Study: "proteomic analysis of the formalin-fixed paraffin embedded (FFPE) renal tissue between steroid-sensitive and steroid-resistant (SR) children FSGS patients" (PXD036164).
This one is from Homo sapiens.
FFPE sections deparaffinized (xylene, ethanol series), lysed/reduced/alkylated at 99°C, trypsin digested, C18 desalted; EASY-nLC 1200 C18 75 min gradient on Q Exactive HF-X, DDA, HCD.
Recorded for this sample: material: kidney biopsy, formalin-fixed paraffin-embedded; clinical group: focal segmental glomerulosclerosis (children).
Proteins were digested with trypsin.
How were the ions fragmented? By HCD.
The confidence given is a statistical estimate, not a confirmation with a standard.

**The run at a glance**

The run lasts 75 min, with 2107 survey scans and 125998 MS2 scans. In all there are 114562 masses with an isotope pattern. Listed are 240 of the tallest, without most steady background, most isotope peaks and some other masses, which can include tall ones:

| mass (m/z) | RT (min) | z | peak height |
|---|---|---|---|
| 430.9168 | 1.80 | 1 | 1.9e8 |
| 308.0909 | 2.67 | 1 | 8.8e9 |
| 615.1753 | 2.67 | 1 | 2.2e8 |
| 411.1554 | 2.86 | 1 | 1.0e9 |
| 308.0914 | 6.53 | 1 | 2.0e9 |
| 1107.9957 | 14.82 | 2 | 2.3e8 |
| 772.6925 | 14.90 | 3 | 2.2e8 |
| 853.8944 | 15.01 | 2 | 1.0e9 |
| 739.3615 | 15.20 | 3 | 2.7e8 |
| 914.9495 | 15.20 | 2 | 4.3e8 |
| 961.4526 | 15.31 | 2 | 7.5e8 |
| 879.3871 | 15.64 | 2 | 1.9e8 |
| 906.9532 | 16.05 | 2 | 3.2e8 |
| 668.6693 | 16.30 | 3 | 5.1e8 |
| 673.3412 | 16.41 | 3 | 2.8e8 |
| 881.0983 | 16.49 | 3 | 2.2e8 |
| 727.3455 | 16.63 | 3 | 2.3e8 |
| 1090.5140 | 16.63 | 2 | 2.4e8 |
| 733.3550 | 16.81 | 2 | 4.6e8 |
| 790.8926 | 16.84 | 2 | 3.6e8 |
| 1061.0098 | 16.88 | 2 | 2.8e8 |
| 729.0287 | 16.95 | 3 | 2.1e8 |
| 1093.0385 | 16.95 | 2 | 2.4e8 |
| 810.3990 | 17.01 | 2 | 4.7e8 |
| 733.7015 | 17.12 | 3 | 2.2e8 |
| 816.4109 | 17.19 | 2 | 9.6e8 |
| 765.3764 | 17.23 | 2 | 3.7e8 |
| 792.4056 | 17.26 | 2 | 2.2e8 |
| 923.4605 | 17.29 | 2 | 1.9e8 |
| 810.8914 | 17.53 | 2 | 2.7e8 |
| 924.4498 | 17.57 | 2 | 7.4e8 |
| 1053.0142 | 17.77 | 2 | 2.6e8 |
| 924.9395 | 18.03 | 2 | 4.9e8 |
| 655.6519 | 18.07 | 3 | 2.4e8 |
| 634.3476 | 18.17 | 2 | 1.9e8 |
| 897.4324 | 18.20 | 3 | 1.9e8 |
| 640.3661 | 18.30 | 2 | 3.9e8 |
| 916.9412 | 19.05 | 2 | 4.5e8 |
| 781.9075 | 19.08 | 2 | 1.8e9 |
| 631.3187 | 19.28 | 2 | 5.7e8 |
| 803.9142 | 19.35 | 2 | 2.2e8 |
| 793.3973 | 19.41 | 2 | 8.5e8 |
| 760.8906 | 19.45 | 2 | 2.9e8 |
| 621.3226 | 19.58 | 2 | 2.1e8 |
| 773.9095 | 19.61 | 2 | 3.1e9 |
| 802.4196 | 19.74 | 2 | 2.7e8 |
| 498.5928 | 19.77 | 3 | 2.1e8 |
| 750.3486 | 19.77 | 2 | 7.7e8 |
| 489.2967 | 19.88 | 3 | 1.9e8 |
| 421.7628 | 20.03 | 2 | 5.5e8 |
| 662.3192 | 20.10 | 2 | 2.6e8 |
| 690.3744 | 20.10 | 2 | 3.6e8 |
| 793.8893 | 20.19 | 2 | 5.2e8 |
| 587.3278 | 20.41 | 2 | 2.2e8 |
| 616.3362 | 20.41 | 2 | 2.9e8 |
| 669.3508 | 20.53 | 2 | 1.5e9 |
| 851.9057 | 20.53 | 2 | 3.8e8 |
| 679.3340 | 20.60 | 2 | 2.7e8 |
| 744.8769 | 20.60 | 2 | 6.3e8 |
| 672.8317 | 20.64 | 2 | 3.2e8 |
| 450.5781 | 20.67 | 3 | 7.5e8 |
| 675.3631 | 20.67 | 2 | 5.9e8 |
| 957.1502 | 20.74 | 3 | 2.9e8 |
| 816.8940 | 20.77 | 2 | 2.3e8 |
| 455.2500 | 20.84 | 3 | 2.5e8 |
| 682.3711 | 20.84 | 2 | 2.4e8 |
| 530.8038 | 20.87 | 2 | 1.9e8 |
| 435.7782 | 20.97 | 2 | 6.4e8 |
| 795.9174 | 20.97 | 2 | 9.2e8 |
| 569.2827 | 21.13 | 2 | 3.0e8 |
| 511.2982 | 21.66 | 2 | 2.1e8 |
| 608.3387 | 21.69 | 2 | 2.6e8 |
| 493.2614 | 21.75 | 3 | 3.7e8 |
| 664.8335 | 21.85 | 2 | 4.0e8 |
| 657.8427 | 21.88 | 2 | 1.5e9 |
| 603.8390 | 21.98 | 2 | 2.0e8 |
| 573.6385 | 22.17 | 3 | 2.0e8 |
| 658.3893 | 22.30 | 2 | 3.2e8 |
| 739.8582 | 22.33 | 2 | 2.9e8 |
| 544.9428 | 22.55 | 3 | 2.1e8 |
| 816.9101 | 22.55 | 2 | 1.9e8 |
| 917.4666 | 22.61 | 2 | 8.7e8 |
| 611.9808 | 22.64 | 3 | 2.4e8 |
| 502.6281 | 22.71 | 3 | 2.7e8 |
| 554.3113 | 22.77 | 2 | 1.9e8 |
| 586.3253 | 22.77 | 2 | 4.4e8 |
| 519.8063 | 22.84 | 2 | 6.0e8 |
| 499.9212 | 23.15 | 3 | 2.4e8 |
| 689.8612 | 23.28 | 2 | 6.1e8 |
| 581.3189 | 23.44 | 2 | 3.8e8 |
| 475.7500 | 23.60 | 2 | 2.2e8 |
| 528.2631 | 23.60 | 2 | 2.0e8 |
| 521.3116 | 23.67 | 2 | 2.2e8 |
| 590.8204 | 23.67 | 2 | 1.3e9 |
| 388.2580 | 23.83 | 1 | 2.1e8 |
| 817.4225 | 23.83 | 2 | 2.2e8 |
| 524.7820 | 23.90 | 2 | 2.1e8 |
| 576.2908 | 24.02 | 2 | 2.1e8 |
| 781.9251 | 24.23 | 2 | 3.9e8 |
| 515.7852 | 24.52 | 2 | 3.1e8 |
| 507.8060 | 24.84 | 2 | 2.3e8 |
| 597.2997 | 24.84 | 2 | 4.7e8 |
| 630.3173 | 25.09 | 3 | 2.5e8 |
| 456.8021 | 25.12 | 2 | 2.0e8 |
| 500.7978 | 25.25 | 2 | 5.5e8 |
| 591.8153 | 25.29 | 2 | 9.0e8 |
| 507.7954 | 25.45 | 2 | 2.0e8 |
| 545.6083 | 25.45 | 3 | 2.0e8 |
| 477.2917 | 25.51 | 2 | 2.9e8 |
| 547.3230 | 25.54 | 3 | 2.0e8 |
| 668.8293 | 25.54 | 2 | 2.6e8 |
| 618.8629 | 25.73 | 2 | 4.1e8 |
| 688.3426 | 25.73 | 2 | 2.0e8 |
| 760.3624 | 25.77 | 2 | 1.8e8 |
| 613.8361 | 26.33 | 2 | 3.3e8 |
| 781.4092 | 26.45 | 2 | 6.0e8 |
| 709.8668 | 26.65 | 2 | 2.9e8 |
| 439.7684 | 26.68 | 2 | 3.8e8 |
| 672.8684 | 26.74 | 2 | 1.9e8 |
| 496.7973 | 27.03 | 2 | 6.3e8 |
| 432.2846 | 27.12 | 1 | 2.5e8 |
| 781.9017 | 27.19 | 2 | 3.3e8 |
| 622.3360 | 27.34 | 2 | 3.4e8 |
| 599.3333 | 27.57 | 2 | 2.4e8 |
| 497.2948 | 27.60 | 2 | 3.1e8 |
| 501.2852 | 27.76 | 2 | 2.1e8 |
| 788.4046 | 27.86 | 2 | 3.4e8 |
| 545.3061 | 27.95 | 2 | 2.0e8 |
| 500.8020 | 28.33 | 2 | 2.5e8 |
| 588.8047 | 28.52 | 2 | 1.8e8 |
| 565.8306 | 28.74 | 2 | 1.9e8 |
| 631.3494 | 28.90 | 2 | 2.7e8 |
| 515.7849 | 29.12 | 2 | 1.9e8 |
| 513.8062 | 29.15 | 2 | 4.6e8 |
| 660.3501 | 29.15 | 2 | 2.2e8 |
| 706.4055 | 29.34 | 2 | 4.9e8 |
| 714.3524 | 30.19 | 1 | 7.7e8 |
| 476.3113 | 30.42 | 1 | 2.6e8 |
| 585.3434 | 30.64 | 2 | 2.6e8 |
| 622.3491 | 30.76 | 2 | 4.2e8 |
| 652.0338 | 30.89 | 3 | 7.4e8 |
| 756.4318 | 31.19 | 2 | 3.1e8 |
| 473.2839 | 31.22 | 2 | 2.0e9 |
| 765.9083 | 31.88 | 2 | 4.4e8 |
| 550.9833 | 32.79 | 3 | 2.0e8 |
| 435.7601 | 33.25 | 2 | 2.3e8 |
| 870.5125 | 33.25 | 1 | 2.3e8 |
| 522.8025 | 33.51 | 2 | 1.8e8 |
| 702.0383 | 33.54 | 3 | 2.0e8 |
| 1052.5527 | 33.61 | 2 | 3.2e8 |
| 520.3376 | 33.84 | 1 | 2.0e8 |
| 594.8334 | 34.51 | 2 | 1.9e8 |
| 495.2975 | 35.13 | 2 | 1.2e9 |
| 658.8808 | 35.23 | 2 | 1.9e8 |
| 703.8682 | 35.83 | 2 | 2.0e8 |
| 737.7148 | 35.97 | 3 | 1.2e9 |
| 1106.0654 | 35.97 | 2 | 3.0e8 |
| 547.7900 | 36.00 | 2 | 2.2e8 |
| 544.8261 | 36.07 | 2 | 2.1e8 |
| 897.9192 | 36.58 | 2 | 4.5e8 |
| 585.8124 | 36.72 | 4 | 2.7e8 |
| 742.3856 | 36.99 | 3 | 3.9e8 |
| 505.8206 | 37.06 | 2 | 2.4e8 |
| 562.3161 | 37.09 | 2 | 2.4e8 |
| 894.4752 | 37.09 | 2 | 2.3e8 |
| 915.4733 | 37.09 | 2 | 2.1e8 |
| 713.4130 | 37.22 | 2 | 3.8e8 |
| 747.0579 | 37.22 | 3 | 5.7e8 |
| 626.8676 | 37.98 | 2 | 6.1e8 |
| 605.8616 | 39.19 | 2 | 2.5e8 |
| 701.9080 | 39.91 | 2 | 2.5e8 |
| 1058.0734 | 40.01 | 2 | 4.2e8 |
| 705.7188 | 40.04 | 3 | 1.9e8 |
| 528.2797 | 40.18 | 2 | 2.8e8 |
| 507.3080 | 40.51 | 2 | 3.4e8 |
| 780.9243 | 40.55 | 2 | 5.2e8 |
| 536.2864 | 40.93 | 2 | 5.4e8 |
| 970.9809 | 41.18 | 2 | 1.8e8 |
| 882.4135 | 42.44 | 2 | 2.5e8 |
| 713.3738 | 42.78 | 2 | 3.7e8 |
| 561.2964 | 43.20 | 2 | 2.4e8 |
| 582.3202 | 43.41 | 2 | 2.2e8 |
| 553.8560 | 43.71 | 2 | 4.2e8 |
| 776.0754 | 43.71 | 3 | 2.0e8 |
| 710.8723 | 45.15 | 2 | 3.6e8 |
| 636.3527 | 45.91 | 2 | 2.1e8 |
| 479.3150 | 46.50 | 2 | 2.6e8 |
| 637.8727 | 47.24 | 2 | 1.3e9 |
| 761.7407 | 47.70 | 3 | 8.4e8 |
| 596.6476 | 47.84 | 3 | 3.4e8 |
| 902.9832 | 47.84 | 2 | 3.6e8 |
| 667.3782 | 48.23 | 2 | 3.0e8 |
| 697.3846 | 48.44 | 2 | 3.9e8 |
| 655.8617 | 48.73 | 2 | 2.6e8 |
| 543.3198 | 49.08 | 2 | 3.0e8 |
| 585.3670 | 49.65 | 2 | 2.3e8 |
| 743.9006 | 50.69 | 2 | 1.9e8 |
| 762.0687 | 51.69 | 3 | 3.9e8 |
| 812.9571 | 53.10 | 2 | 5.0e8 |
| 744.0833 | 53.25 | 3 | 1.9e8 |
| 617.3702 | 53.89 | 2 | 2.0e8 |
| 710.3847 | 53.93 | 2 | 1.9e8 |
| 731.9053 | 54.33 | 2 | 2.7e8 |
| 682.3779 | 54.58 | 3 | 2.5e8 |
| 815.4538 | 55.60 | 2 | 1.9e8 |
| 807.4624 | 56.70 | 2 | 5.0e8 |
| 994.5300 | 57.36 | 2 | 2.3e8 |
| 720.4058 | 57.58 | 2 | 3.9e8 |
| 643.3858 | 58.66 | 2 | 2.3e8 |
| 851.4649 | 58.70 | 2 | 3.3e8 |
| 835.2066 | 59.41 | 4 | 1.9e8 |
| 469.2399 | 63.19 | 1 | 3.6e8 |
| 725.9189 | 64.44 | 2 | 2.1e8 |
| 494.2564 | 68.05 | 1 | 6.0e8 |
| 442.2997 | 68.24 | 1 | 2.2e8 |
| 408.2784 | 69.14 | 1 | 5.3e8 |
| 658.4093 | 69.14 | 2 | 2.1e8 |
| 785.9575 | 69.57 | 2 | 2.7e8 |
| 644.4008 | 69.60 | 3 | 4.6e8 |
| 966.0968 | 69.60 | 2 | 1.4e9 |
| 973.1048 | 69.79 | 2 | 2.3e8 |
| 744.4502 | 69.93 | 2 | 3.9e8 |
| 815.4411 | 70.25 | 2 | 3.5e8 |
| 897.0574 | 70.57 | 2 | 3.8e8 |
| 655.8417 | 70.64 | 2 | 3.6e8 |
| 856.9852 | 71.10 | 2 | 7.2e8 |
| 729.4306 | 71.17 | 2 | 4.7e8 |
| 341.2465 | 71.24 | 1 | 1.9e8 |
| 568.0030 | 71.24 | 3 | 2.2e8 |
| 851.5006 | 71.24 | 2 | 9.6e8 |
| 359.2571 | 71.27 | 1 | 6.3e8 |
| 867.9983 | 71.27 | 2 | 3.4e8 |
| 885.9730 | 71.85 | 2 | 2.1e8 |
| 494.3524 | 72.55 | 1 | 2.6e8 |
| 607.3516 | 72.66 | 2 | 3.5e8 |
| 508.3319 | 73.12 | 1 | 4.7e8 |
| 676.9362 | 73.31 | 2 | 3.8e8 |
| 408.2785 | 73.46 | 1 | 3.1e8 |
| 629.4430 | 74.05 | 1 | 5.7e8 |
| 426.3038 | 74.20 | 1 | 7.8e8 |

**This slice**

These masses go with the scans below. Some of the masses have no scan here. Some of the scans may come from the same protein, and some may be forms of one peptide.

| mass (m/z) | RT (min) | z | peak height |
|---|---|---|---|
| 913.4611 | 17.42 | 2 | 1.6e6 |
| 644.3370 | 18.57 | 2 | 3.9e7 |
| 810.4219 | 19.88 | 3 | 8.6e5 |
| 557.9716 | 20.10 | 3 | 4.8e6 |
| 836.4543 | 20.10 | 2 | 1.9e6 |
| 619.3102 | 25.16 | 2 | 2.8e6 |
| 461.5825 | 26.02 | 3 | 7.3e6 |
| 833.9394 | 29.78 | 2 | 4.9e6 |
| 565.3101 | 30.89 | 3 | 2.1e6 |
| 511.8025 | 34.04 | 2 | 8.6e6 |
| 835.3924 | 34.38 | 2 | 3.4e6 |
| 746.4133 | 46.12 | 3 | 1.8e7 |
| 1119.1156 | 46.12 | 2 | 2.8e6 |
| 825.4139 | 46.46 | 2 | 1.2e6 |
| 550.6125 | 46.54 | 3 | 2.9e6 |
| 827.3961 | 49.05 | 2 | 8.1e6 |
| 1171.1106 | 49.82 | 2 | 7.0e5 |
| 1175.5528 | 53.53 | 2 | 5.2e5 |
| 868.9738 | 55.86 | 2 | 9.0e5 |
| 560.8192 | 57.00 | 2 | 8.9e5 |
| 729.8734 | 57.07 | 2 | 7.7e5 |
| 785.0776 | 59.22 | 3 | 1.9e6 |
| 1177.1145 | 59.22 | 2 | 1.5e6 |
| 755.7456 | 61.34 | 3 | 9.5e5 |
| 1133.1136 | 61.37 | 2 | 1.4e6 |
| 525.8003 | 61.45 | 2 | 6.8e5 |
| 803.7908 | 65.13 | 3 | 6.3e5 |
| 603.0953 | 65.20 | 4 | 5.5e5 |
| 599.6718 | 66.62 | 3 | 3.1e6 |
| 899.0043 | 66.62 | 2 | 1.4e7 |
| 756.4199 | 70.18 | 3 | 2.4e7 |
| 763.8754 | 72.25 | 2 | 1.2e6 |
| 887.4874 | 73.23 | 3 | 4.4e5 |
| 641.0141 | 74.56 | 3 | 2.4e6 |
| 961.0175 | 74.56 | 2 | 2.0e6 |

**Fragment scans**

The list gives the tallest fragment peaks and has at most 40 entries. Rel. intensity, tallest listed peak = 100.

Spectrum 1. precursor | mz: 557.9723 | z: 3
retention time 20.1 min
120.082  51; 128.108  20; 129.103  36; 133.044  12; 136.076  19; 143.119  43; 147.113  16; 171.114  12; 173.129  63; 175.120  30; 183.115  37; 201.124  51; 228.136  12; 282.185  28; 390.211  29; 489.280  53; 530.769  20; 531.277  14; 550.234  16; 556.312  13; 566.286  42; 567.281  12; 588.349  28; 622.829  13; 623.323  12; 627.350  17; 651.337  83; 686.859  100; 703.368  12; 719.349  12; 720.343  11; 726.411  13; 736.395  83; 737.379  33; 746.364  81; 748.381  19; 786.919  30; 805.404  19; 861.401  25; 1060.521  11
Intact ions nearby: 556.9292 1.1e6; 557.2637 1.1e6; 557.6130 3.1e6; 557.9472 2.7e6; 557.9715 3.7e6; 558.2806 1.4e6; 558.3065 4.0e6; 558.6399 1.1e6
Candidate sequences:
1. VTVAGLAGK[+14.0157]DPVQC[+57.0215]SR (confidence 85%)
Ions assigned: 133.044 = imm C(cam), 143.119 = int VA-CO, 171.114 = int VA, 173.129 = a2+, 175.120 = y1+, 183.115 = b2-H2O+, 201.124 = b2+, 228.136 = int VQ, 282.185 = b3-H2O+, 530.769 = y9++, 566.286 = y10++, 622.829 = y11++, 651.337 = y12++, 686.859 = y13++, 736.395 = y14++, 746.364 = y6+, 786.919 = y15++, 861.401 = y7+, 1060.521 = y9+

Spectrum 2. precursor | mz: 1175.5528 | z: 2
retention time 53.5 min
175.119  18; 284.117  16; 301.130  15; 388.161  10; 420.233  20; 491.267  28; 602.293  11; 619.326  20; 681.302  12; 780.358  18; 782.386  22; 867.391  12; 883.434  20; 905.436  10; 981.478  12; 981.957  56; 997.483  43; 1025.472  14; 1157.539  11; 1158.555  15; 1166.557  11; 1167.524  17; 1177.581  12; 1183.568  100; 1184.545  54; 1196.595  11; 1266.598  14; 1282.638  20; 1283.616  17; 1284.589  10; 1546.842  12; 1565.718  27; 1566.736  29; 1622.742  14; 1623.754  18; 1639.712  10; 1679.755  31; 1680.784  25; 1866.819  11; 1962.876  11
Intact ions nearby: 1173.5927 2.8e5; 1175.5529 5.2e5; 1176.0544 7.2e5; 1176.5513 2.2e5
Candidate sequences:
1. WNSPGEGGPWVWNTYQAC[+57.0215]LK (confidence 99%)
Ions assigned: 301.130 = b2+, 388.161 = b3+, 420.233 = y3+, 491.267 = y4+, 602.293 = y5-NH3+, 619.326 = y5+, 782.386 = y6+, 883.434 = y7+, 981.957 = y17++, 997.483 = y8+, 1025.472 = y18++, 1166.557 = precursor-H2O++, 1167.524 = b11+, 1183.568 = y9+, 1282.638 = y10+

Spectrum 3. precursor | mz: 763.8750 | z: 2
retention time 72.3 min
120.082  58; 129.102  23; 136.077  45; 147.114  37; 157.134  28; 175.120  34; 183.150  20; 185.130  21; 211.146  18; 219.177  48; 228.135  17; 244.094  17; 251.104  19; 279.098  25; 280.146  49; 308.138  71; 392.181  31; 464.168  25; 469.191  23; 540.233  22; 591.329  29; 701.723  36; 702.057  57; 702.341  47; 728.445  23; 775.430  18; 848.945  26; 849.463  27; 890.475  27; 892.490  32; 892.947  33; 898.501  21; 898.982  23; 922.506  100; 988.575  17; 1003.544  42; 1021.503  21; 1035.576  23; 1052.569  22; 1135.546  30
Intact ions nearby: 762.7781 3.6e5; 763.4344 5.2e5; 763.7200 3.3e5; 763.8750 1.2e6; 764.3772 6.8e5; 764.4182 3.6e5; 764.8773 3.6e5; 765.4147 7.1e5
Candidate sequences:
1. [+27.9949]-SYLNMDAIMEAIK (confidence 75%)
2. S[+27.9949]YLNMDAIMEAIK (confidence 5%)
Ions assigned (top candidate): 129.102 = y1-H2O+, 136.077 = imm Y, 147.114 = y1+, 251.104 = a2+, 279.098 = b2+, 392.181 = b3+, 775.430 = y7+, 890.475 = y8+, 1021.503 = y9+, 1135.546 = y10+

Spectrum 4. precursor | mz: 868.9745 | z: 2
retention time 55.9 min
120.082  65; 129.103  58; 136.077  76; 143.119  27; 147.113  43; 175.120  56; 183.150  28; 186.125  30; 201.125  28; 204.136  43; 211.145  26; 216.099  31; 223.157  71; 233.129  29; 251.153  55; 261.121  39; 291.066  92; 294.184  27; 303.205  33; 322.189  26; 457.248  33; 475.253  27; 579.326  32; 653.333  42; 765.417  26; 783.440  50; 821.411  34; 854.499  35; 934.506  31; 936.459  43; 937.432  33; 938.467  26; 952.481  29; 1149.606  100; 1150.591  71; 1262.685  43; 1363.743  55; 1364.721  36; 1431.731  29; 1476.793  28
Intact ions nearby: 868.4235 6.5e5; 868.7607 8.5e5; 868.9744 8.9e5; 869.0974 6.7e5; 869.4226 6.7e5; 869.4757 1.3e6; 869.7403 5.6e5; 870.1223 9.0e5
Candidate sequences:
1. YPLTISQLQIEEFR (confidence 99%)
Ions assigned: 120.082 = imm F, 136.077 = imm Y, 175.120 = y1+, 233.129 = a2+, 261.121 = b2+, 322.189 = y2+, 457.248 = b4-H2O+, 475.253 = b4+, 821.411 = y6+, 934.506 = y7+, 1149.606 = y9+, 1262.685 = y10+, 1363.743 = y11+, 1476.793 = y12+

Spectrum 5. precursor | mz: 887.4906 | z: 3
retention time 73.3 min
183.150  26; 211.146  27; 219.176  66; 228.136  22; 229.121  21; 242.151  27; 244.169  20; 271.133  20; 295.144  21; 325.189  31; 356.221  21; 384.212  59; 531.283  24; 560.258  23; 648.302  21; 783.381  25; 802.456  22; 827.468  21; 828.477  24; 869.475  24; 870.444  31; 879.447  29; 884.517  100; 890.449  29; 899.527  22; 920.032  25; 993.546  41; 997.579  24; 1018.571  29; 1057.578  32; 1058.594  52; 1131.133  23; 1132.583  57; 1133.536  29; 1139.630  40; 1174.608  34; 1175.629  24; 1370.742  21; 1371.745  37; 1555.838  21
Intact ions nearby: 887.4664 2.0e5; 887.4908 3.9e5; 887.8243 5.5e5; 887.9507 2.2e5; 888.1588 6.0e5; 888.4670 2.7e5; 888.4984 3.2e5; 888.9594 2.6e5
Candidate sequences:
1. GPGTSFEFALAIVEALNGK[+14.0157]EVAAQVK (confidence 20%)
2. GPGTSFEFALAIVE[+14.0157]ALNGKEVAAQVK (confidence 5%)
3. GPGTSFEFALAIVEALNGKE[+14.0157]VAAQVK (confidence 5%)
Ions assigned (top candidate): 295.144 = b4-H2O+, 827.468 = y16++, 1057.578 = y20++, 1131.133 = y21++, 1370.742 = y13+

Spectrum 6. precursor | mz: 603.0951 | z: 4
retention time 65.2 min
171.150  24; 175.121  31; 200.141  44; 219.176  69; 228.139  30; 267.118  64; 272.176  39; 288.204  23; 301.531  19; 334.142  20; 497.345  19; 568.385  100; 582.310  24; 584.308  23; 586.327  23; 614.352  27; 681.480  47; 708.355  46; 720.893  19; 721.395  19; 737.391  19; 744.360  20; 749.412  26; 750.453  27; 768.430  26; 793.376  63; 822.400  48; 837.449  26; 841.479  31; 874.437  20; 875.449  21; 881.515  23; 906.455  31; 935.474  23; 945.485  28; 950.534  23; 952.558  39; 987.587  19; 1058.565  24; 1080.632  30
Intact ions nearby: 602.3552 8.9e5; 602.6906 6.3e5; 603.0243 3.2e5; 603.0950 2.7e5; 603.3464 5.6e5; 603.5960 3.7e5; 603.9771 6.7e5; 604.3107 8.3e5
Candidate sequences:
1. K[+14.0157]GLIAAIC[+57.0215]AGPTALLAHEIGFGSK (confidence 35%)
Ions assigned: 200.141 = b2+, 497.345 = b5+, 568.385 = b6+, 586.327 = y11++, 720.893 = y14++, 721.395 = y14++ M+1, 737.391 = y7+, 749.412 = y15++, 874.437 = y8+, 945.485 = y9+, 1058.565 = y10+

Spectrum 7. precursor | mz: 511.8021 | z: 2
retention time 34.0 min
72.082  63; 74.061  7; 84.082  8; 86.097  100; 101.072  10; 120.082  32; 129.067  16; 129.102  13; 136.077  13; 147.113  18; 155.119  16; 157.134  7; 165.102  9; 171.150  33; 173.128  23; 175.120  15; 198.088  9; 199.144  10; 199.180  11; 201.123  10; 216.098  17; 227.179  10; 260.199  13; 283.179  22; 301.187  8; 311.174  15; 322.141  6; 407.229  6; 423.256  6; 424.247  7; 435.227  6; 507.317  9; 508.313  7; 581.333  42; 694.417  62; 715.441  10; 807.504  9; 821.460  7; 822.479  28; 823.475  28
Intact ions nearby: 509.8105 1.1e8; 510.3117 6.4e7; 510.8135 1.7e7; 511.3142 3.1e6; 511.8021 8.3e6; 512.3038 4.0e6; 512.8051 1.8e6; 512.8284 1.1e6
Candidate sequences:
1. AGSILASYLK (confidence 99%)
Ions assigned: 84.082 = imm K-NH3, 86.097 = imm L/I, 101.072 = a2+, 129.067 = b2+, 129.102 = y1-H2O+, 136.077 = imm Y, 147.113 = y1+, 173.128 = int SI-CO, 198.088 = b3-H2O+, 199.180 = int IL-CO, 201.123 = int SI, 216.098 = b3+, 227.179 = int IL, 260.199 = y2+, 311.174 = b4-H2O+, 322.141 = int ASY, 435.227 = int LASY, 581.333 = y5+, 694.417 = y6+, 807.504 = y7+

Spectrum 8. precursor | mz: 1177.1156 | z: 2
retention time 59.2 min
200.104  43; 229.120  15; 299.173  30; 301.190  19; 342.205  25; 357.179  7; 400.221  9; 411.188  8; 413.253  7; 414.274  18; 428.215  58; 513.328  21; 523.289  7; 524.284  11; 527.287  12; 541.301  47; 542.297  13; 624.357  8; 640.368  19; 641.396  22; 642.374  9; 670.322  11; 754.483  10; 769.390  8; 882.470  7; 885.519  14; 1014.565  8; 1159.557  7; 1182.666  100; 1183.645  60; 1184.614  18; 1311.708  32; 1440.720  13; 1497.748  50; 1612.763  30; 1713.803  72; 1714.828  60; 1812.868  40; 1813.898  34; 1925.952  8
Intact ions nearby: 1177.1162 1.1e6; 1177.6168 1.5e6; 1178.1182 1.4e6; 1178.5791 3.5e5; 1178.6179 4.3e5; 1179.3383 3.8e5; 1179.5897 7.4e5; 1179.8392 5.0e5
Candidate sequences:
1. AQVEIVTDGEEPAEMIQVLGPK (confidence 99%)
Ions assigned: 200.104 = b2+, 229.120 = int VE, 299.173 = b3+, 301.190 = y3+, 342.205 = int VEI, 357.179 = int QVE, 400.221 = a4+, 411.188 = b4-NH3+, 414.274 = y4+, 428.215 = b4+, 523.289 = b5-H2O+, 541.301 = b5+, 640.368 = b6+, 641.396 = y6+, 670.322 = int PAEMIQ, 754.483 = y7+, 885.519 = y8+, 1014.565 = y9+, 1182.666 = y11+, 1311.708 = y12+, 1440.720 = y13+, 1497.748 = y14+, 1612.763 = y15+, 1713.803 = y16+, 1925.952 = y18+

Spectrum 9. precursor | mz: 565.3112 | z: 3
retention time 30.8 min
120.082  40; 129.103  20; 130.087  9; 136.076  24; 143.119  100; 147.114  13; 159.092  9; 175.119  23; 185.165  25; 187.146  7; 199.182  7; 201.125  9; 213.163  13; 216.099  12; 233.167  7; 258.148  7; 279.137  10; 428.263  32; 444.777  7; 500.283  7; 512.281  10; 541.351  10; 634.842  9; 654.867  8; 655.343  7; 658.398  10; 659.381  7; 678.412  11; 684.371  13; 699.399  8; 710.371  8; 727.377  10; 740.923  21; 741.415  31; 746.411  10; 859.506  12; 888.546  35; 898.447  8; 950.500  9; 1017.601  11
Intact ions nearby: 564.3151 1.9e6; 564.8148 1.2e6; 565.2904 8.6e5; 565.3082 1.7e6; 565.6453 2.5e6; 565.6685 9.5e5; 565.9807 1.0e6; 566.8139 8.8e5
Candidate sequences:
1. [+57.0215]-LSQYQEPLHLPGVR (confidence 65%)
Ions assigned: 136.076 = imm Y, 143.119 = a1+, 175.119 = y1+, 216.099 = int SQ, 258.148 = b2+, 428.263 = y4+, 444.777 = y8++, 500.283 = y9-H2O++, 541.351 = y5+, 654.867 = y11++, 678.412 = y6+, 710.371 = y12-NH3++, 888.546 = y8+, 1017.601 = y9+

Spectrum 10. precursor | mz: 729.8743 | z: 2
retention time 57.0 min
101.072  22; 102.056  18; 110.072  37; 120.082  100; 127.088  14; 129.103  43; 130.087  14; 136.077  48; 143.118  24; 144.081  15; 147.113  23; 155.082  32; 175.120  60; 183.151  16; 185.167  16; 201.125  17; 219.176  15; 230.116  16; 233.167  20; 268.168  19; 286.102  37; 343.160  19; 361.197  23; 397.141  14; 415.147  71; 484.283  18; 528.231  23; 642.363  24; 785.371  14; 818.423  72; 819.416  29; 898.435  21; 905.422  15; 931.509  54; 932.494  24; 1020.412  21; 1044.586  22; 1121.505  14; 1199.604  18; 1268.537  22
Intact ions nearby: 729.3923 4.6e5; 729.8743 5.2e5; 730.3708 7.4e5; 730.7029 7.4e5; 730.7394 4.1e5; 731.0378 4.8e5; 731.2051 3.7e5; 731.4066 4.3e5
Candidate sequences:
1. [+27.9949]-EQELLSQELWR (confidence 85%)
Ions assigned: 101.072 = imm Q, 102.056 = imm E, 175.120 = y1+, 286.102 = b2+, 361.197 = y2+, 397.141 = b3-H2O+, 415.147 = b3+, 528.231 = b4+, 818.423 = y6+, 931.509 = y7+, 1044.586 = y8+

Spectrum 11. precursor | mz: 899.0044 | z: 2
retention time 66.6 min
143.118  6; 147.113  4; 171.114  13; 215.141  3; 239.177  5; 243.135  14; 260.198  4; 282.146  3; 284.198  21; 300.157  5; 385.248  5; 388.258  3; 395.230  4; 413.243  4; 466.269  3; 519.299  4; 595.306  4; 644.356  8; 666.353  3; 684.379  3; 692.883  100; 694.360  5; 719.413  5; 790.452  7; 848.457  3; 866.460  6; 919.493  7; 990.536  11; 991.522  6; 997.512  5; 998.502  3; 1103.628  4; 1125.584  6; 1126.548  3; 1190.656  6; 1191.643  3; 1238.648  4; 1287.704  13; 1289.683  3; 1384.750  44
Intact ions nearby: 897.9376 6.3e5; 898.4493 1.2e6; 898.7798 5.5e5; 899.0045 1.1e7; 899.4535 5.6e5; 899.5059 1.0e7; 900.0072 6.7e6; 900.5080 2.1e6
Candidate sequences:
1. GLLEPPSLAEASLMQLK (confidence 99%)
Ions assigned: 143.118 = a2+, 147.113 = y1+, 171.114 = b2+, 215.141 = int LE-CO, 243.135 = int LE, 260.198 = y2+, 282.146 = int PPS, 284.198 = b3+, 385.248 = a4+, 388.258 = y3+, 395.230 = b4-H2O+, 413.243 = b4+, 466.269 = int PPSLA, 519.299 = y4+, 644.356 = y12++, 692.883 = y13++, 719.413 = y6+, 790.452 = y7+, 919.493 = y8+, 990.536 = y9+, 1103.628 = y10+, 1190.656 = y11+, 1287.704 = y12+, 1384.750 = y13+

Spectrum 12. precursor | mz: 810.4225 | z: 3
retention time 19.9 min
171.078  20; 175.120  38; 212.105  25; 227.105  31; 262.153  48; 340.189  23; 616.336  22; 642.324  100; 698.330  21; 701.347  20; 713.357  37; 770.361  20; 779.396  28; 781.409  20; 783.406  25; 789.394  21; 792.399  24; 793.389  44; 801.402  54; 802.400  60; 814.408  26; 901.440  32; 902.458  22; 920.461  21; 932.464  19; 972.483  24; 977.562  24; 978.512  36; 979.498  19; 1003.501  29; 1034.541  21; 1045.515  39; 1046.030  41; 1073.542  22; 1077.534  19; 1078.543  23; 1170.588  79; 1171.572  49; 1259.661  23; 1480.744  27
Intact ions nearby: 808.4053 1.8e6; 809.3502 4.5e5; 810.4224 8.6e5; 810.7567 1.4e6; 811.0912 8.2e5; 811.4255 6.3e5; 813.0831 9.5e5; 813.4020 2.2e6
Candidate sequences:
1. IPEPESPAKPNVPTASTAPPADSR (confidence 99%)
Ions assigned: 175.120 = y1+, 212.105 = int PN, 227.105 = int PE, 262.153 = y2+, 340.189 = b3+, 642.324 = y6+, 713.357 = y7+, 814.408 = y8+, 901.440 = y9+, 932.464 = y19++, 972.483 = y10+, 1045.515 = y21++, 1073.542 = y11+, 1170.588 = y12+, 1259.661 = b12+, 1480.744 = y15+

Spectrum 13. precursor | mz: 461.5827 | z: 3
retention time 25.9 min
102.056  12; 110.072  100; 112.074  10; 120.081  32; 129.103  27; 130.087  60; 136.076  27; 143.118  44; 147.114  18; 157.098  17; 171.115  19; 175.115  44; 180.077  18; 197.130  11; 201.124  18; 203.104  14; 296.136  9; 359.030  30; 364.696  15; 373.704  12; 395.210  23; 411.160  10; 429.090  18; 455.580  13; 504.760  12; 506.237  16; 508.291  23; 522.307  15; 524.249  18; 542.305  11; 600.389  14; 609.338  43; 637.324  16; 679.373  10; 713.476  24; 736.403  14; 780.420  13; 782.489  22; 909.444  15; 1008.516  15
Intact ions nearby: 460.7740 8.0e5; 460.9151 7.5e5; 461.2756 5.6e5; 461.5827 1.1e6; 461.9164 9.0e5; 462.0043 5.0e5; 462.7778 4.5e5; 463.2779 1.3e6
Candidate sequences:
1. [+27.9949]-TGHSLLHTLYGR (confidence 50%)
2. TGHS[+27.9949]LLHTLYGR (confidence 35%)
Ions assigned (top candidate): 102.056 = a1+, 110.072 = imm H, 136.076 = imm Y, 296.136 = a3+, 364.696 = y6-H2O++, 373.704 = y6++, 395.210 = y3+, 411.160 = b4+, 455.580 = precursor-H2O+++, 506.237 = b5-H2O+, 508.291 = y4+, 524.249 = b5+, 609.338 = y5+, 637.324 = b6+

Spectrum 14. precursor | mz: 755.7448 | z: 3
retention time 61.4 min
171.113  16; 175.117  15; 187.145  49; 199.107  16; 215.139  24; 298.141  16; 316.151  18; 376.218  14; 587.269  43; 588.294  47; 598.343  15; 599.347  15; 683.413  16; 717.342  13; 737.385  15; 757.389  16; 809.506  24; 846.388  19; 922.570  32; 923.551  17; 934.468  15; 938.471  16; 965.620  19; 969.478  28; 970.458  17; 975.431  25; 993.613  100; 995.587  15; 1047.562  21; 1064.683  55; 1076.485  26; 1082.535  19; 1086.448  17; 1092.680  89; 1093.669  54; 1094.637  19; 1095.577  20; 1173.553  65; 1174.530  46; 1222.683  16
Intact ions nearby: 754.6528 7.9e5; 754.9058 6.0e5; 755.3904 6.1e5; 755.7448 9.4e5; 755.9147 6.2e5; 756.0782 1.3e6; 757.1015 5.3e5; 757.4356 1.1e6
Candidate sequences:
1. TLS[+27.9949]LRPLLAVPTEEEPDSAAK (confidence 25%)
2. [+27.9949]-TLSLRPLLAVPTEEEPDSAAK (confidence 15%)
Ions assigned (top candidate): 171.113 = int AV, 187.145 = a2+, 199.107 = int PT, 215.139 = b2+, 376.218 = y4+, 587.269 = y11++, 588.294 = y6+, 599.347 = b5+, 717.342 = y7+, 846.388 = y8+, 922.570 = b8+, 965.620 = a9+, 975.431 = y9+, 993.613 = b9+, 1064.683 = a10+, 1076.485 = y10+, 1092.680 = b10+

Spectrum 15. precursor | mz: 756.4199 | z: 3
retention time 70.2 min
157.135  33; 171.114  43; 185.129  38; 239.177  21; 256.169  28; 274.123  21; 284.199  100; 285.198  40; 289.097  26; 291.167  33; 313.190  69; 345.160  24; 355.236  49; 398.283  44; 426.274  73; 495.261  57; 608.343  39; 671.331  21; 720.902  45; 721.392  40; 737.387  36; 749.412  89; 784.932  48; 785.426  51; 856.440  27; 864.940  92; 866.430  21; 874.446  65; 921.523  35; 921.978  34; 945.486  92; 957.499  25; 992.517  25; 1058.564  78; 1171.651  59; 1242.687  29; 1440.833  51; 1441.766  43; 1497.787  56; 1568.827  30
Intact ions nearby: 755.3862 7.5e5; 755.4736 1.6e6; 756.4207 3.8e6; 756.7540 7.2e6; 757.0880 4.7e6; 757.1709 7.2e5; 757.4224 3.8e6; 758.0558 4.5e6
Candidate sequences:
1. GLIAAIC[+57.0215]AGPTALLAHEIGFGSK (confidence 99%)
Ions assigned: 157.135 = int IA-CO, 171.114 = b2+, 185.129 = int IA, 256.169 = int IAA, 274.123 = int IC[+57.0215], 284.199 = b3+, 289.097 = int C[+57.0215]AG, 291.167 = y3+, 345.160 = int AIC[+57.0215], 355.236 = b4+, 426.274 = b5+, 495.261 = y5+, 608.343 = y6+, 720.902 = y14++, 737.387 = y7+, 749.412 = y15++, 784.932 = y16++, 856.440 = y8-H2O+, 864.940 = y17++, 874.446 = y8+, 945.486 = y9+, 992.517 = y20++, 1058.564 = y10+, 1171.651 = y11+, 1242.687 = y12+, 1568.827 = y16+

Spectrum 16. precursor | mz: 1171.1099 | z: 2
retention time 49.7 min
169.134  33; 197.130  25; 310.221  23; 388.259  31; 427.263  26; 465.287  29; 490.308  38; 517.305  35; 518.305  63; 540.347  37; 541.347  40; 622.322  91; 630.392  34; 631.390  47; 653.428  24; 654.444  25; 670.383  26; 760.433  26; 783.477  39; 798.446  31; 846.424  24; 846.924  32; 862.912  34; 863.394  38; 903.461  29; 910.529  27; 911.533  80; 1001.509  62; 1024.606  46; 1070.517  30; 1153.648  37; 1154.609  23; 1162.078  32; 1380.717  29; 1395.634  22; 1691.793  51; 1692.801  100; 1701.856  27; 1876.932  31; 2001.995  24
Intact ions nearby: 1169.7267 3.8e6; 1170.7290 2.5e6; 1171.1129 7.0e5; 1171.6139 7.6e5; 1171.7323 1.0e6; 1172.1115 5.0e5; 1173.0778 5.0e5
Candidate sequences:
1. EPIPVLPTVHYN[+0.9840]MGGIPTNYK (confidence 65%)
Ions assigned: 518.305 = b5-H2O+, 622.322 = y5+, 631.390 = b6-H2O+, 903.461 = y16++, 1001.509 = y18++, 1162.078 = precursor-H2O++, 1395.634 = y12+, 1692.801 = y15+, 1701.856 = b16-H2O+, 2001.995 = y18+

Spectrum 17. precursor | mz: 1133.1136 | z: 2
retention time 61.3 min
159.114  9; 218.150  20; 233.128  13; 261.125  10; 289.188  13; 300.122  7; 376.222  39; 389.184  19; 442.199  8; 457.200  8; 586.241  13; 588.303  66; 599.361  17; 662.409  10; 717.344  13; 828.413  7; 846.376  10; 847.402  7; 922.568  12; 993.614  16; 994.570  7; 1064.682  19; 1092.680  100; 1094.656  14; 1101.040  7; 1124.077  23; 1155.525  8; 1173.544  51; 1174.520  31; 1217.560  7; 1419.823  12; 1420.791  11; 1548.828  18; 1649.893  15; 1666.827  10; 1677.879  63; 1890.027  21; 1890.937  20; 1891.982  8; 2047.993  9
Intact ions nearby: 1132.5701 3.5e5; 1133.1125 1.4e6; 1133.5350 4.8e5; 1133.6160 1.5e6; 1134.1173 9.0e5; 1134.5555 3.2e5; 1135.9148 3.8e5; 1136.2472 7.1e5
Candidate sequences:
1. [+27.9949]-TLSLRPLLAVPTEEEPDSAAK (confidence 85%)
Ions assigned: 218.150 = y2+, 289.188 = y3+, 300.122 = int PDS, 376.222 = y4+, 586.241 = int PTEEE, 588.303 = y6+, 599.361 = b5+, 717.344 = y7+, 846.376 = y8+, 922.568 = b8+, 993.614 = b9+, 1064.682 = a10+, 1092.680 = b10+, 1124.077 = precursor-H2O++, 1155.525 = y11-H2O+, 1173.544 = y11+, 1419.823 = b13+, 1666.827 = y16+, 1677.879 = b15+

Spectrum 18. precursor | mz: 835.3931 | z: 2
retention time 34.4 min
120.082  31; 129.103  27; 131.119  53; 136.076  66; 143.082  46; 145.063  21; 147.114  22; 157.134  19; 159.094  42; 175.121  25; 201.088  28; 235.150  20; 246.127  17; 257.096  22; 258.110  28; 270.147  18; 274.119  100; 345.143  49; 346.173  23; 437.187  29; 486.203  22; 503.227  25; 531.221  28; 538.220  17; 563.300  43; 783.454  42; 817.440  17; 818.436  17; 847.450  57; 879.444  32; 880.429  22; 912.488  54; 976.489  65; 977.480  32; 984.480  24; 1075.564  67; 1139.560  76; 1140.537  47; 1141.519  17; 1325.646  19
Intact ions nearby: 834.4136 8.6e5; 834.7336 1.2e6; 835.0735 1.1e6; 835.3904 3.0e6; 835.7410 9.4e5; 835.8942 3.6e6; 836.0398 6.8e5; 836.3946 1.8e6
Candidate sequences:
1. SGEAWYEGNLGAM[+15.9949]LR (confidence 99%)
Ions assigned: 136.076 = imm Y, 145.063 = b2+, 159.094 = imm W, 175.121 = y1+, 258.110 = int GEA, 345.143 = b4+, 503.227 = a5+, 531.221 = b5+, 563.300 = y5+, 783.454 = y8-CH4SO+, 847.450 = y8+, 976.489 = y9+, 1075.564 = y10-CH4SO+, 1139.560 = y10+, 1325.646 = y11+

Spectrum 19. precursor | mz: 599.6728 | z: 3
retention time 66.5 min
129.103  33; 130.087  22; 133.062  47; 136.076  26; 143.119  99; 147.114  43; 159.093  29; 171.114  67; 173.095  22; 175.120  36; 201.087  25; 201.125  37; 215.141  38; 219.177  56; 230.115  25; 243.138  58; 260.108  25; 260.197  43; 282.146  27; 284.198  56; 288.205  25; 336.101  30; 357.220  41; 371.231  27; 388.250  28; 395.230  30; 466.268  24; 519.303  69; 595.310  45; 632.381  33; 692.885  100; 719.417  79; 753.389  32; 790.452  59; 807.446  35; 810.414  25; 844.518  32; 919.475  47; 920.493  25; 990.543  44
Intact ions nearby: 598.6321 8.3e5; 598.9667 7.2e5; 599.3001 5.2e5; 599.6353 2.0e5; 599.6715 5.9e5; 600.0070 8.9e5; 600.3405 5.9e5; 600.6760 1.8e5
Same neutral mass as scan 11, at another charge and at about the same time. The peaks in common include that scan's y2+, y3+, y4+, y6+, y7+, y8+, y9+ and y13++.
Candidate sequences:
1. GLLEPPSLAEASLMQLK (confidence 99%)
Ions assigned: 129.103 = y1-H2O+, 130.087 = y1-NH3+, 143.119 = a2+, 147.114 = y1+, 171.114 = b2+, 173.095 = int AE-CO, 201.087 = int AE, 201.125 = int SL, 260.108 = int MQ, 260.197 = y2+, 282.146 = int PPS, 284.198 = b3+, 371.231 = y3-NH3+, 388.250 = y3+, 395.230 = b4-H2O+, 466.268 = int PPSLA, 519.303 = y4+, 595.310 = int PPSLAE, 632.381 = y5+, 692.885 = y13++, 719.417 = y6+, 790.452 = y7+, 807.446 = b8+, 919.475 = y8+, 990.543 = y9+

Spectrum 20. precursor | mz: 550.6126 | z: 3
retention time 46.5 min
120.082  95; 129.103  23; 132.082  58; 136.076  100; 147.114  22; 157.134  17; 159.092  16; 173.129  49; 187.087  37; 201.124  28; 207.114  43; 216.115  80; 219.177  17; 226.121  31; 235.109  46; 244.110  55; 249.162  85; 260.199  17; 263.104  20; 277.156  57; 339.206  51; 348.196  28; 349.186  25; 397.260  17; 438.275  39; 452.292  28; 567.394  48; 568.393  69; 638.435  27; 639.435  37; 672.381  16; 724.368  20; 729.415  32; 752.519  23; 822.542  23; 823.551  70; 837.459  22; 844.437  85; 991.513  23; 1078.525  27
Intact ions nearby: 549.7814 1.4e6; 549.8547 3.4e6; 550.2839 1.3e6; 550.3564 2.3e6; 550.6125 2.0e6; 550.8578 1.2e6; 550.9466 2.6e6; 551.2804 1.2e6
Candidate sequences:
1. GWQSLSFDGGAFHLK (confidence 99%)
Ions assigned: 120.082 = imm F, 129.103 = y1-H2O+, 147.114 = y1+, 159.092 = imm W, 216.115 = a2+, 244.110 = b2+, 260.199 = y2+, 348.196 = int LSF, 397.260 = y3+, 672.381 = y6+, 729.415 = y7+, 844.437 = y8+, 991.513 = y9+, 1078.525 = y10+

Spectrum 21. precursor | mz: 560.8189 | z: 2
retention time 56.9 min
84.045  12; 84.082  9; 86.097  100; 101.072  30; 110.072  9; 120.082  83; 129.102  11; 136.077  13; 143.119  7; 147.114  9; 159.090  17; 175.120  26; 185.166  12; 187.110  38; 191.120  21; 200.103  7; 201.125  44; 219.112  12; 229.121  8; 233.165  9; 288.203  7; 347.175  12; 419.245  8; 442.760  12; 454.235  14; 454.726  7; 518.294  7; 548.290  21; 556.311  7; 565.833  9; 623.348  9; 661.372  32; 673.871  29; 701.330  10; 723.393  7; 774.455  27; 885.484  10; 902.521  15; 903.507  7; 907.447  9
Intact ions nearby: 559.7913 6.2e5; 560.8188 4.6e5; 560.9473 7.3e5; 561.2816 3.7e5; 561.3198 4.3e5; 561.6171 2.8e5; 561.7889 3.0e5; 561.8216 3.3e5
Candidate sequences:
1. FAQLLEMLR (confidence 99%)
Ions assigned: 84.045 = imm E-H2O, 86.097 = imm L/I, 101.072 = imm Q, 120.082 = imm F, 175.120 = y1+, 191.120 = a2+, 200.103 = int AQ, 219.112 = b2+, 288.203 = y2+, 347.175 = b3+, 419.245 = y3+, 442.760 = y7-H2O++, 548.290 = y4+, 556.311 = b5-NH3+, 661.372 = y5+, 774.455 = y6+, 885.484 = y7-NH3+, 902.521 = y7+

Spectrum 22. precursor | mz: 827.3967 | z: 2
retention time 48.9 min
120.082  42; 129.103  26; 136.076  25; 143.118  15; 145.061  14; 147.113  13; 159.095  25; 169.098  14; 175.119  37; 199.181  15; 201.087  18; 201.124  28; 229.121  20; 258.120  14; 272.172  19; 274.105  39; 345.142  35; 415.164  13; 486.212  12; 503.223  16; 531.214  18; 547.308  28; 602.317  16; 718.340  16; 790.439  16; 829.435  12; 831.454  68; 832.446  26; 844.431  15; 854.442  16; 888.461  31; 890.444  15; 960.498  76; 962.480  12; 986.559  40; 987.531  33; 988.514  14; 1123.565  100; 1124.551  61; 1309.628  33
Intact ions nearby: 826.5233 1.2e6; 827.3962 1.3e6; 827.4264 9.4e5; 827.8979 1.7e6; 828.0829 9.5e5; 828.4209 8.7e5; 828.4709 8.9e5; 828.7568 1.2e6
Relative to scan 18, the neutral mass is about 15.99 Da lighter. Recurring here: that scan's b2+, b4+, b5+ and y1+. Shifted by that mass: scan 18's y5+ to 547.308, y8+ to 831.454, y9+ to 960.498, y10+ to 1123.565, y11+ to 1309.628.
Candidate sequences:
1. SGEAWYEGNLGAMLR (confidence 99%)
Ions assigned: 136.076 = imm Y, 145.061 = b2+, 159.095 = imm W, 175.119 = y1+, 201.087 = int EA, 274.105 = b3+, 345.142 = b4+, 503.223 = a5+, 531.214 = b5+, 547.308 = y5+, 831.454 = y8+, 960.498 = y9+, 1123.565 = y10+, 1309.628 = y11+

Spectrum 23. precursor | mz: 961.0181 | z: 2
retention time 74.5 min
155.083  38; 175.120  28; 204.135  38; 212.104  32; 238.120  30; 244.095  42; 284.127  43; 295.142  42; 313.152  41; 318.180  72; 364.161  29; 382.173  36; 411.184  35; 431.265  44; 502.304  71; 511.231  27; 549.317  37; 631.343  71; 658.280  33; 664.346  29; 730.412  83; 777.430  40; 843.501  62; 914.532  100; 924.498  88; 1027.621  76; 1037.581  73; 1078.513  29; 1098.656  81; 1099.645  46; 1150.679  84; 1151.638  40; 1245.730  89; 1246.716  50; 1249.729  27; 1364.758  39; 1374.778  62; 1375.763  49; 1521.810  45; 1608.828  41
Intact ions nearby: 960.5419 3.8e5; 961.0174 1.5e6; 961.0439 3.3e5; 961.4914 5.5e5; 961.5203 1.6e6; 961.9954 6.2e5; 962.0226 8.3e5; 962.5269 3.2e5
Candidate sequences:
1. GPGTSFEFALAIVEALNGK (confidence 99%)
Ions assigned: 155.083 = b2+, 204.135 = y2+, 212.104 = b3+, 295.142 = b4-H2O+, 313.152 = b4+, 318.180 = y3+, 382.173 = b5-H2O+, 431.265 = y4+, 502.304 = y5+, 631.343 = y6+, 658.280 = b7-H2O+, 730.412 = y7+, 843.501 = y8+, 914.532 = y9+, 1027.621 = y10+, 1078.513 = b11+, 1098.656 = y11+, 1245.730 = y12+, 1374.778 = y13+, 1521.810 = y14+
Likely co-fragmented peptide: DQEGQDVLLFIDNIFR [z=2] - 175.120 = y1+, 244.095 = b2+, 549.317 = y4+, 664.346 = y5+, 777.430 = y6+, 924.498 = y7+, 1037.581 = y8+, 1249.729 = y10+, 1364.758 = y11+

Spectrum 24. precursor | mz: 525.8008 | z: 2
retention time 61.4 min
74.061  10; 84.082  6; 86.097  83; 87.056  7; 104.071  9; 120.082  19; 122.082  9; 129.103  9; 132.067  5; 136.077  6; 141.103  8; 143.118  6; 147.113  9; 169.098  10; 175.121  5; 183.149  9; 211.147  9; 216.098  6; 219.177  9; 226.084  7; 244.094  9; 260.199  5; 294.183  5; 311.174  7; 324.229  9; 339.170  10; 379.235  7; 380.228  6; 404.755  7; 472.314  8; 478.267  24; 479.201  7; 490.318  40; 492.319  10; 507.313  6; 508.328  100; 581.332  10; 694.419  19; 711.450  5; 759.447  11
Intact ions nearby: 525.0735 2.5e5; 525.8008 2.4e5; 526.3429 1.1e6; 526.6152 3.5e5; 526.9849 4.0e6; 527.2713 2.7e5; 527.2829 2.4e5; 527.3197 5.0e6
Against scan 7, this peptide measures about 28.00 Da heavier. Recurring here: scan 7's y1+, y2+, y5+ and y6+. Moved by the same mass: scan 7's b3+ to 244.094.
Candidate sequences:
1. [+27.9949]-AGSILASYLK (confidence 80%)
2. AGS[+27.9949]ILASYLK (confidence 5%)
Ions assigned (top candidate): 84.082 = imm K-NH3, 86.097 = imm L/I, 129.103 = y1-H2O+, 136.077 = imm Y, 147.113 = y1+, 216.098 = a3+, 226.084 = b3-H2O+, 244.094 = b3+, 260.199 = y2+, 339.170 = b4-H2O+, 581.332 = y5+, 694.419 = y6+

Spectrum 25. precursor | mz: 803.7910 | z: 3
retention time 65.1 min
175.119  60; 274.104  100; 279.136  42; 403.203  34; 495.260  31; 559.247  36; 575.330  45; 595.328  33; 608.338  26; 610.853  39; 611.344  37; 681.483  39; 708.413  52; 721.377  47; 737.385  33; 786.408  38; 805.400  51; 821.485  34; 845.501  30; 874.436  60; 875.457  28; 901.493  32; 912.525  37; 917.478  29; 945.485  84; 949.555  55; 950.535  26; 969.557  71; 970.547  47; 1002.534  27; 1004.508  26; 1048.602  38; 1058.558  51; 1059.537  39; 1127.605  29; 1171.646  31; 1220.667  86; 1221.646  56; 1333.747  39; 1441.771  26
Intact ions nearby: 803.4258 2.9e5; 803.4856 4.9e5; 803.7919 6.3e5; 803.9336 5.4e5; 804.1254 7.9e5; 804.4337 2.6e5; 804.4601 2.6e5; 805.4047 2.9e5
Candidate sequences:
1. K[+14.0157]GLIAAIC[+57.0215]AGPTALLAHEIGFGSK (confidence 35%)
Ions assigned: 495.260 = y5+, 575.330 = b12-H2O++, 608.338 = y6+, 610.853 = b13-H2O++, 611.344 = b13-NH3++, 737.385 = y7+, 874.436 = y8+, 901.493 = b18++, 912.525 = b9+, 945.485 = y9+, 969.557 = b10+, 1048.602 = b11-H2O+, 1058.558 = y10+, 1171.646 = y11+, 1220.667 = b13-H2O+, 1221.646 = b13-NH3+, 1333.747 = b14-H2O+

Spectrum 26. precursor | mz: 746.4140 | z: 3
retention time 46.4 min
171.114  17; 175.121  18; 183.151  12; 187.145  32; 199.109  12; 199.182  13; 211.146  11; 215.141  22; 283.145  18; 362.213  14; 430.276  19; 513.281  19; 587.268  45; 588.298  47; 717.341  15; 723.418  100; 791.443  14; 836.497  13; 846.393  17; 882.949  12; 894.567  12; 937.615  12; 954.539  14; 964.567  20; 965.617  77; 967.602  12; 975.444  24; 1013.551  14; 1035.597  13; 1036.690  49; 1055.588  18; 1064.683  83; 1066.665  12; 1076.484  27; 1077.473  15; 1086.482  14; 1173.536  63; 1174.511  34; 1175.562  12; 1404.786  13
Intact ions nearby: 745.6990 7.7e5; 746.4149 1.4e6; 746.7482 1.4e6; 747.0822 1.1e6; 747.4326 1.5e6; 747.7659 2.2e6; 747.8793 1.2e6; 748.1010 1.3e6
Against scan 17, the neutral mass is about 27.99 Da lighter. The peaks in common include that scan's y6+, y7+, y8+ and y11+. Shifted by that mass: scan 17's b8+ to 894.567, b9+ to 965.617, b10+ to 1064.683.
Candidate sequences:
1. TLSLRPLLAVPTEEEPDSAAK (confidence 90%)
Ions assigned: 171.114 = int AV, 183.151 = int PL-CO, 187.145 = a2+, 199.109 = int PT, 211.146 = int PL, 215.141 = b2+, 587.268 = y11++, 588.298 = y6+, 717.341 = y7+, 846.393 = y8+, 894.567 = b8+, 937.615 = a9+, 965.617 = b9+, 975.444 = y9+, 1036.690 = a10+, 1064.683 = b10+, 1076.484 = y10+, 1173.536 = y11+

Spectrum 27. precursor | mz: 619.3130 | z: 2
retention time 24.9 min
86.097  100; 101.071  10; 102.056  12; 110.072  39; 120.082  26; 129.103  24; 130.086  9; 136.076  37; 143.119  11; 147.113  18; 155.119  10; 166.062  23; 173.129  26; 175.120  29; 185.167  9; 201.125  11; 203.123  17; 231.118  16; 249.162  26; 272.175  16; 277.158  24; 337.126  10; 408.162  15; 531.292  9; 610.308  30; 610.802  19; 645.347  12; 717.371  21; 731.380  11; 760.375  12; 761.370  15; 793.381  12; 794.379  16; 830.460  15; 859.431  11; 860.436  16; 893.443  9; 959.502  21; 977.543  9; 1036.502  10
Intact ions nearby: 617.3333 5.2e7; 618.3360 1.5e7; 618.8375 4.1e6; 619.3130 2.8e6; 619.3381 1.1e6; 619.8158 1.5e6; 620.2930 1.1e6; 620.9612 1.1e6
Candidate sequences:
1. [+27.9949]-HGNALWLNER (confidence 90%)
Ions assigned: 86.097 = imm L/I, 102.056 = imm E, 110.072 = imm H, 166.062 = b1+, 175.120 = y1+, 337.126 = b3+, 408.162 = b4+, 531.292 = y4+, 610.308 = precursor-H2O++, 610.802 = precursor-NH3++, 717.371 = y5+, 830.460 = y6+

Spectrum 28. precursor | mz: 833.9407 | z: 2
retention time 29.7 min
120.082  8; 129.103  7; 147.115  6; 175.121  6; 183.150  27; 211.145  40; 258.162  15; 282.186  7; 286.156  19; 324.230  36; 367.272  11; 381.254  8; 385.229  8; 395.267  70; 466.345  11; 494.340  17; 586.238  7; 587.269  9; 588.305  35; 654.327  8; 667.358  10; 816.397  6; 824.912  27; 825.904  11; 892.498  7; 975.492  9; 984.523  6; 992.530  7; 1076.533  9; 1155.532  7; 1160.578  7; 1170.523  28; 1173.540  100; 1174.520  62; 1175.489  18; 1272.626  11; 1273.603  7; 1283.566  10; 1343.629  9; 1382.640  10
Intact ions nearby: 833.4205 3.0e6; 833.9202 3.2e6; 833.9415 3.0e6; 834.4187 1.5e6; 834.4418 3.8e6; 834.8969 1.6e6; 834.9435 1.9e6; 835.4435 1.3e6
Relative to scan 26, the neutral mass is about 570.35 Da lighter. The peaks in common include that scan's y6+, y11+ and y11++. Shifted by that mass: that scan's b9+ to 395.267 (b4+ here), b10+ to 494.340 (b5+ here).
Candidate sequences:
1. PLLAVPTEEEPDSAAK (confidence 85%)
Ions assigned: 129.103 = y1-H2O+, 147.115 = y1+, 183.150 = a2+, 211.145 = b2+, 324.230 = b3+, 367.272 = a4+, 381.254 = int LAVP, 395.267 = b4+, 466.345 = a5+, 494.340 = b5+, 586.238 = int PTEEE, 587.269 = y11++, 588.305 = y6+, 824.912 = precursor-H2O++, 1155.532 = y11-H2O+, 1173.540 = y11+, 1272.626 = y12+, 1343.629 = y13+

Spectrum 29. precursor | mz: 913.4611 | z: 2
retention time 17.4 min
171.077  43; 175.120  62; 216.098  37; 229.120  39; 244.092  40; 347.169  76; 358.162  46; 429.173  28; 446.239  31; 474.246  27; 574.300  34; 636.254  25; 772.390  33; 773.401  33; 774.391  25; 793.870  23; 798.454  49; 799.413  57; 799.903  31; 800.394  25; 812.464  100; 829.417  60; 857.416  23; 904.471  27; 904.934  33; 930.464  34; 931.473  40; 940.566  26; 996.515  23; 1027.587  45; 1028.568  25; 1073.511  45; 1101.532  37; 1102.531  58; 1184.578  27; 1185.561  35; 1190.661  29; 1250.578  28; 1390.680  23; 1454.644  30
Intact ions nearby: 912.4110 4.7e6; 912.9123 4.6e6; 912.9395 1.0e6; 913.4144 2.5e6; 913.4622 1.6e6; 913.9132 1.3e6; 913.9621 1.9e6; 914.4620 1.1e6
Candidate sequences:
1. IDEYDYSK[+14.0157]PIQGQQK (confidence 35%)
Ions assigned: 229.120 = b2+, 358.162 = b3+, 636.254 = b5+, 798.454 = y7+, 799.413 = y13++, 904.934 = precursor-NH3++, 940.566 = y8+, 1027.587 = y9+, 1190.661 = y10+

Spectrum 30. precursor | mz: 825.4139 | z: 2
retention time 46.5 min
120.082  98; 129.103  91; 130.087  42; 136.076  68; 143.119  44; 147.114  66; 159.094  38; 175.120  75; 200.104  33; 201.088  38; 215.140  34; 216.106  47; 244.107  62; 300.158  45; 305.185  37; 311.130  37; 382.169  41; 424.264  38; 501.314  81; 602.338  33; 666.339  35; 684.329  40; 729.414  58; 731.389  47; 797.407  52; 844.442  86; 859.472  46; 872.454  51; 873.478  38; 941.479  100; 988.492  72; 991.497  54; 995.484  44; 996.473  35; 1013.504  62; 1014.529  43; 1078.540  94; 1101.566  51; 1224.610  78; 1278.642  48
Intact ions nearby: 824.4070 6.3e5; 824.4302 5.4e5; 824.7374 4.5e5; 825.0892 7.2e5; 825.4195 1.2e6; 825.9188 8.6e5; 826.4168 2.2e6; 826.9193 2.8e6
Same neutral mass as scan 20, in a different charge state and at about the same time. The peaks in common include scan 20's b2+, y1+, y7+, y8+, y9+ and y10+.
Candidate sequences:
1. GWQSLSFDGGAFHLK (confidence 99%)
Ions assigned: 120.082 = imm F, 129.103 = y1-H2O+, 130.087 = y1-NH3+, 147.114 = y1+, 159.094 = imm W, 244.107 = b2+, 729.414 = y7+, 844.442 = y8+, 991.497 = y9+, 1078.540 = y10+, 1278.642 = y12+

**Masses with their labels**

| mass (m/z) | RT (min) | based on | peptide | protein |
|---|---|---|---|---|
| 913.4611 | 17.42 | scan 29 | IDEYDYSK[+14.0157]PIQGQQK (only a guess) | SDHA, if the peptide is right |
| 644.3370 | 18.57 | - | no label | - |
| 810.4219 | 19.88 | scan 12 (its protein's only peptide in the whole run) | IPEPESPAKPNVPTASTAPPADSR | PPP1R12C (rests on one peptide) |
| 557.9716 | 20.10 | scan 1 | VTVAGLAGK[+14.0157]DPVQC[+57.0215]SR | PARK7 |
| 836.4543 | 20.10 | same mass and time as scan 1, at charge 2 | VTVAGLAGK[+14.0157]DPVQC[+57.0215]SR | PARK7 |
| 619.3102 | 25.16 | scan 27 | [+27.9949]-HGNALWLNER | PCCA |
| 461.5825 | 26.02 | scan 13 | [+27.9949]-TGHSLLHTLYGR (site uncertain) | SDHA |
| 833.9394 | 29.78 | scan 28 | PLLAVPTEEEPDSAAK | PRODH2 |
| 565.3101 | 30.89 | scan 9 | [+57.0215]-LSQYQEPLHLPGVR (uncertain) | PCCA, if the peptide is right |
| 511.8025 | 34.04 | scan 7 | AGSILASYLK | SLC5A10 |
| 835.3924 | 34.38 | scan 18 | SGEAWYEGNLGAM[+15.9949]LR | PRODH2 |
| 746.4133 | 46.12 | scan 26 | TLSLRPLLAVPTEEEPDSAAK | PRODH2 |
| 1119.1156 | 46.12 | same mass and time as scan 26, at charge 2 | TLSLRPLLAVPTEEEPDSAAK | PRODH2 |
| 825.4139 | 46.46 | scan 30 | GWQSLSFDGGAFHLK | PRODH2 |
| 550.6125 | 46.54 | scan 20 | GWQSLSFDGGAFHLK | PRODH2 |
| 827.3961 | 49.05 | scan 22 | SGEAWYEGNLGAMLR | PRODH2 |
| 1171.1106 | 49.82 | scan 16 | EPIPVLPTVHYN[+0.9840]MGGIPTNYK (uncertain) | SDHA, if the peptide is right |
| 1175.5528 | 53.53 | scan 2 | WNSPGEGGPWVWNTYQAC[+57.0215]LK | PRODH2 |
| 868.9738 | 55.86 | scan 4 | YPLTISQLQIEEFR | CA8 |
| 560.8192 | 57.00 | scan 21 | FAQLLEMLR | SGSH |
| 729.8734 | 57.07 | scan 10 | [+27.9949]-EQELLSQELWR | PRODH2 |
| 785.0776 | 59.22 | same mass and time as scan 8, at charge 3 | AQVEIVTDGEEPAEMIQVLGPK | CAPG |
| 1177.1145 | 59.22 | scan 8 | AQVEIVTDGEEPAEMIQVLGPK | CAPG |
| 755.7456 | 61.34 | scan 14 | TLS[+27.9949]LRPLLAVPTEEEPDSAAK (only a guess) | PRODH2, if the peptide is right |
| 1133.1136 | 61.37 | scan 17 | [+27.9949]-TLSLRPLLAVPTEEEPDSAAK | PRODH2 |
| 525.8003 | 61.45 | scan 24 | [+27.9949]-AGSILASYLK (site uncertain) | SLC5A10 |
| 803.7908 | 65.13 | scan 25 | K[+14.0157]GLIAAIC[+57.0215]AGPTALLAHEIGFGSK (only a guess) | PARK7, if the peptide is right |
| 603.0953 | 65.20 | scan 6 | K[+14.0157]GLIAAIC[+57.0215]AGPTALLAHEIGFGSK (only a guess) | PARK7, if the peptide is right |
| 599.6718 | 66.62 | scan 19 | GLLEPPSLAEASLMQLK | PRODH2 |
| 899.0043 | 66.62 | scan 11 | GLLEPPSLAEASLMQLK | PRODH2 |
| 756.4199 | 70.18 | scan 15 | GLIAAIC[+57.0215]AGPTALLAHEIGFGSK | PARK7 |
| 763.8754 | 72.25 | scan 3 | [+27.9949]-SYLNMDAIMEAIK (uncertain) | PCCA, if the peptide is right |
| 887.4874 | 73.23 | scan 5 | GPGTSFEFALAIVEALNGK[+14.0157]EVAAQVK (only a guess) | PARK7, if the peptide is right |
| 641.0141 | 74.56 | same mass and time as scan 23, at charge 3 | GPGTSFEFALAIVEALNGK | PARK7 |
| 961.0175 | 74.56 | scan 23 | GPGTSFEFALAIVEALNGK | PARK7 |

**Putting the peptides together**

- Scans 1, 15 and 23: 3 peptides of Parkinson disease protein 7 (PARK7, Q99497). These scans cover residues 33-48, 100-122 and 157-175 of its 189 residues. Scans 5, 6 and 25 may belong here too.
- Scans 2, 10, 11, 17, 18, 19, 20, 22, 26, 28 and 30: 7 peptides of Hydroxyproline dehydrogenase (PRODH2, Q9UF12). These scans cover residues 18-32, 102-137, 144-160, 259-278 and 439-449 of its 460 residues. Scan 14 may belong here too.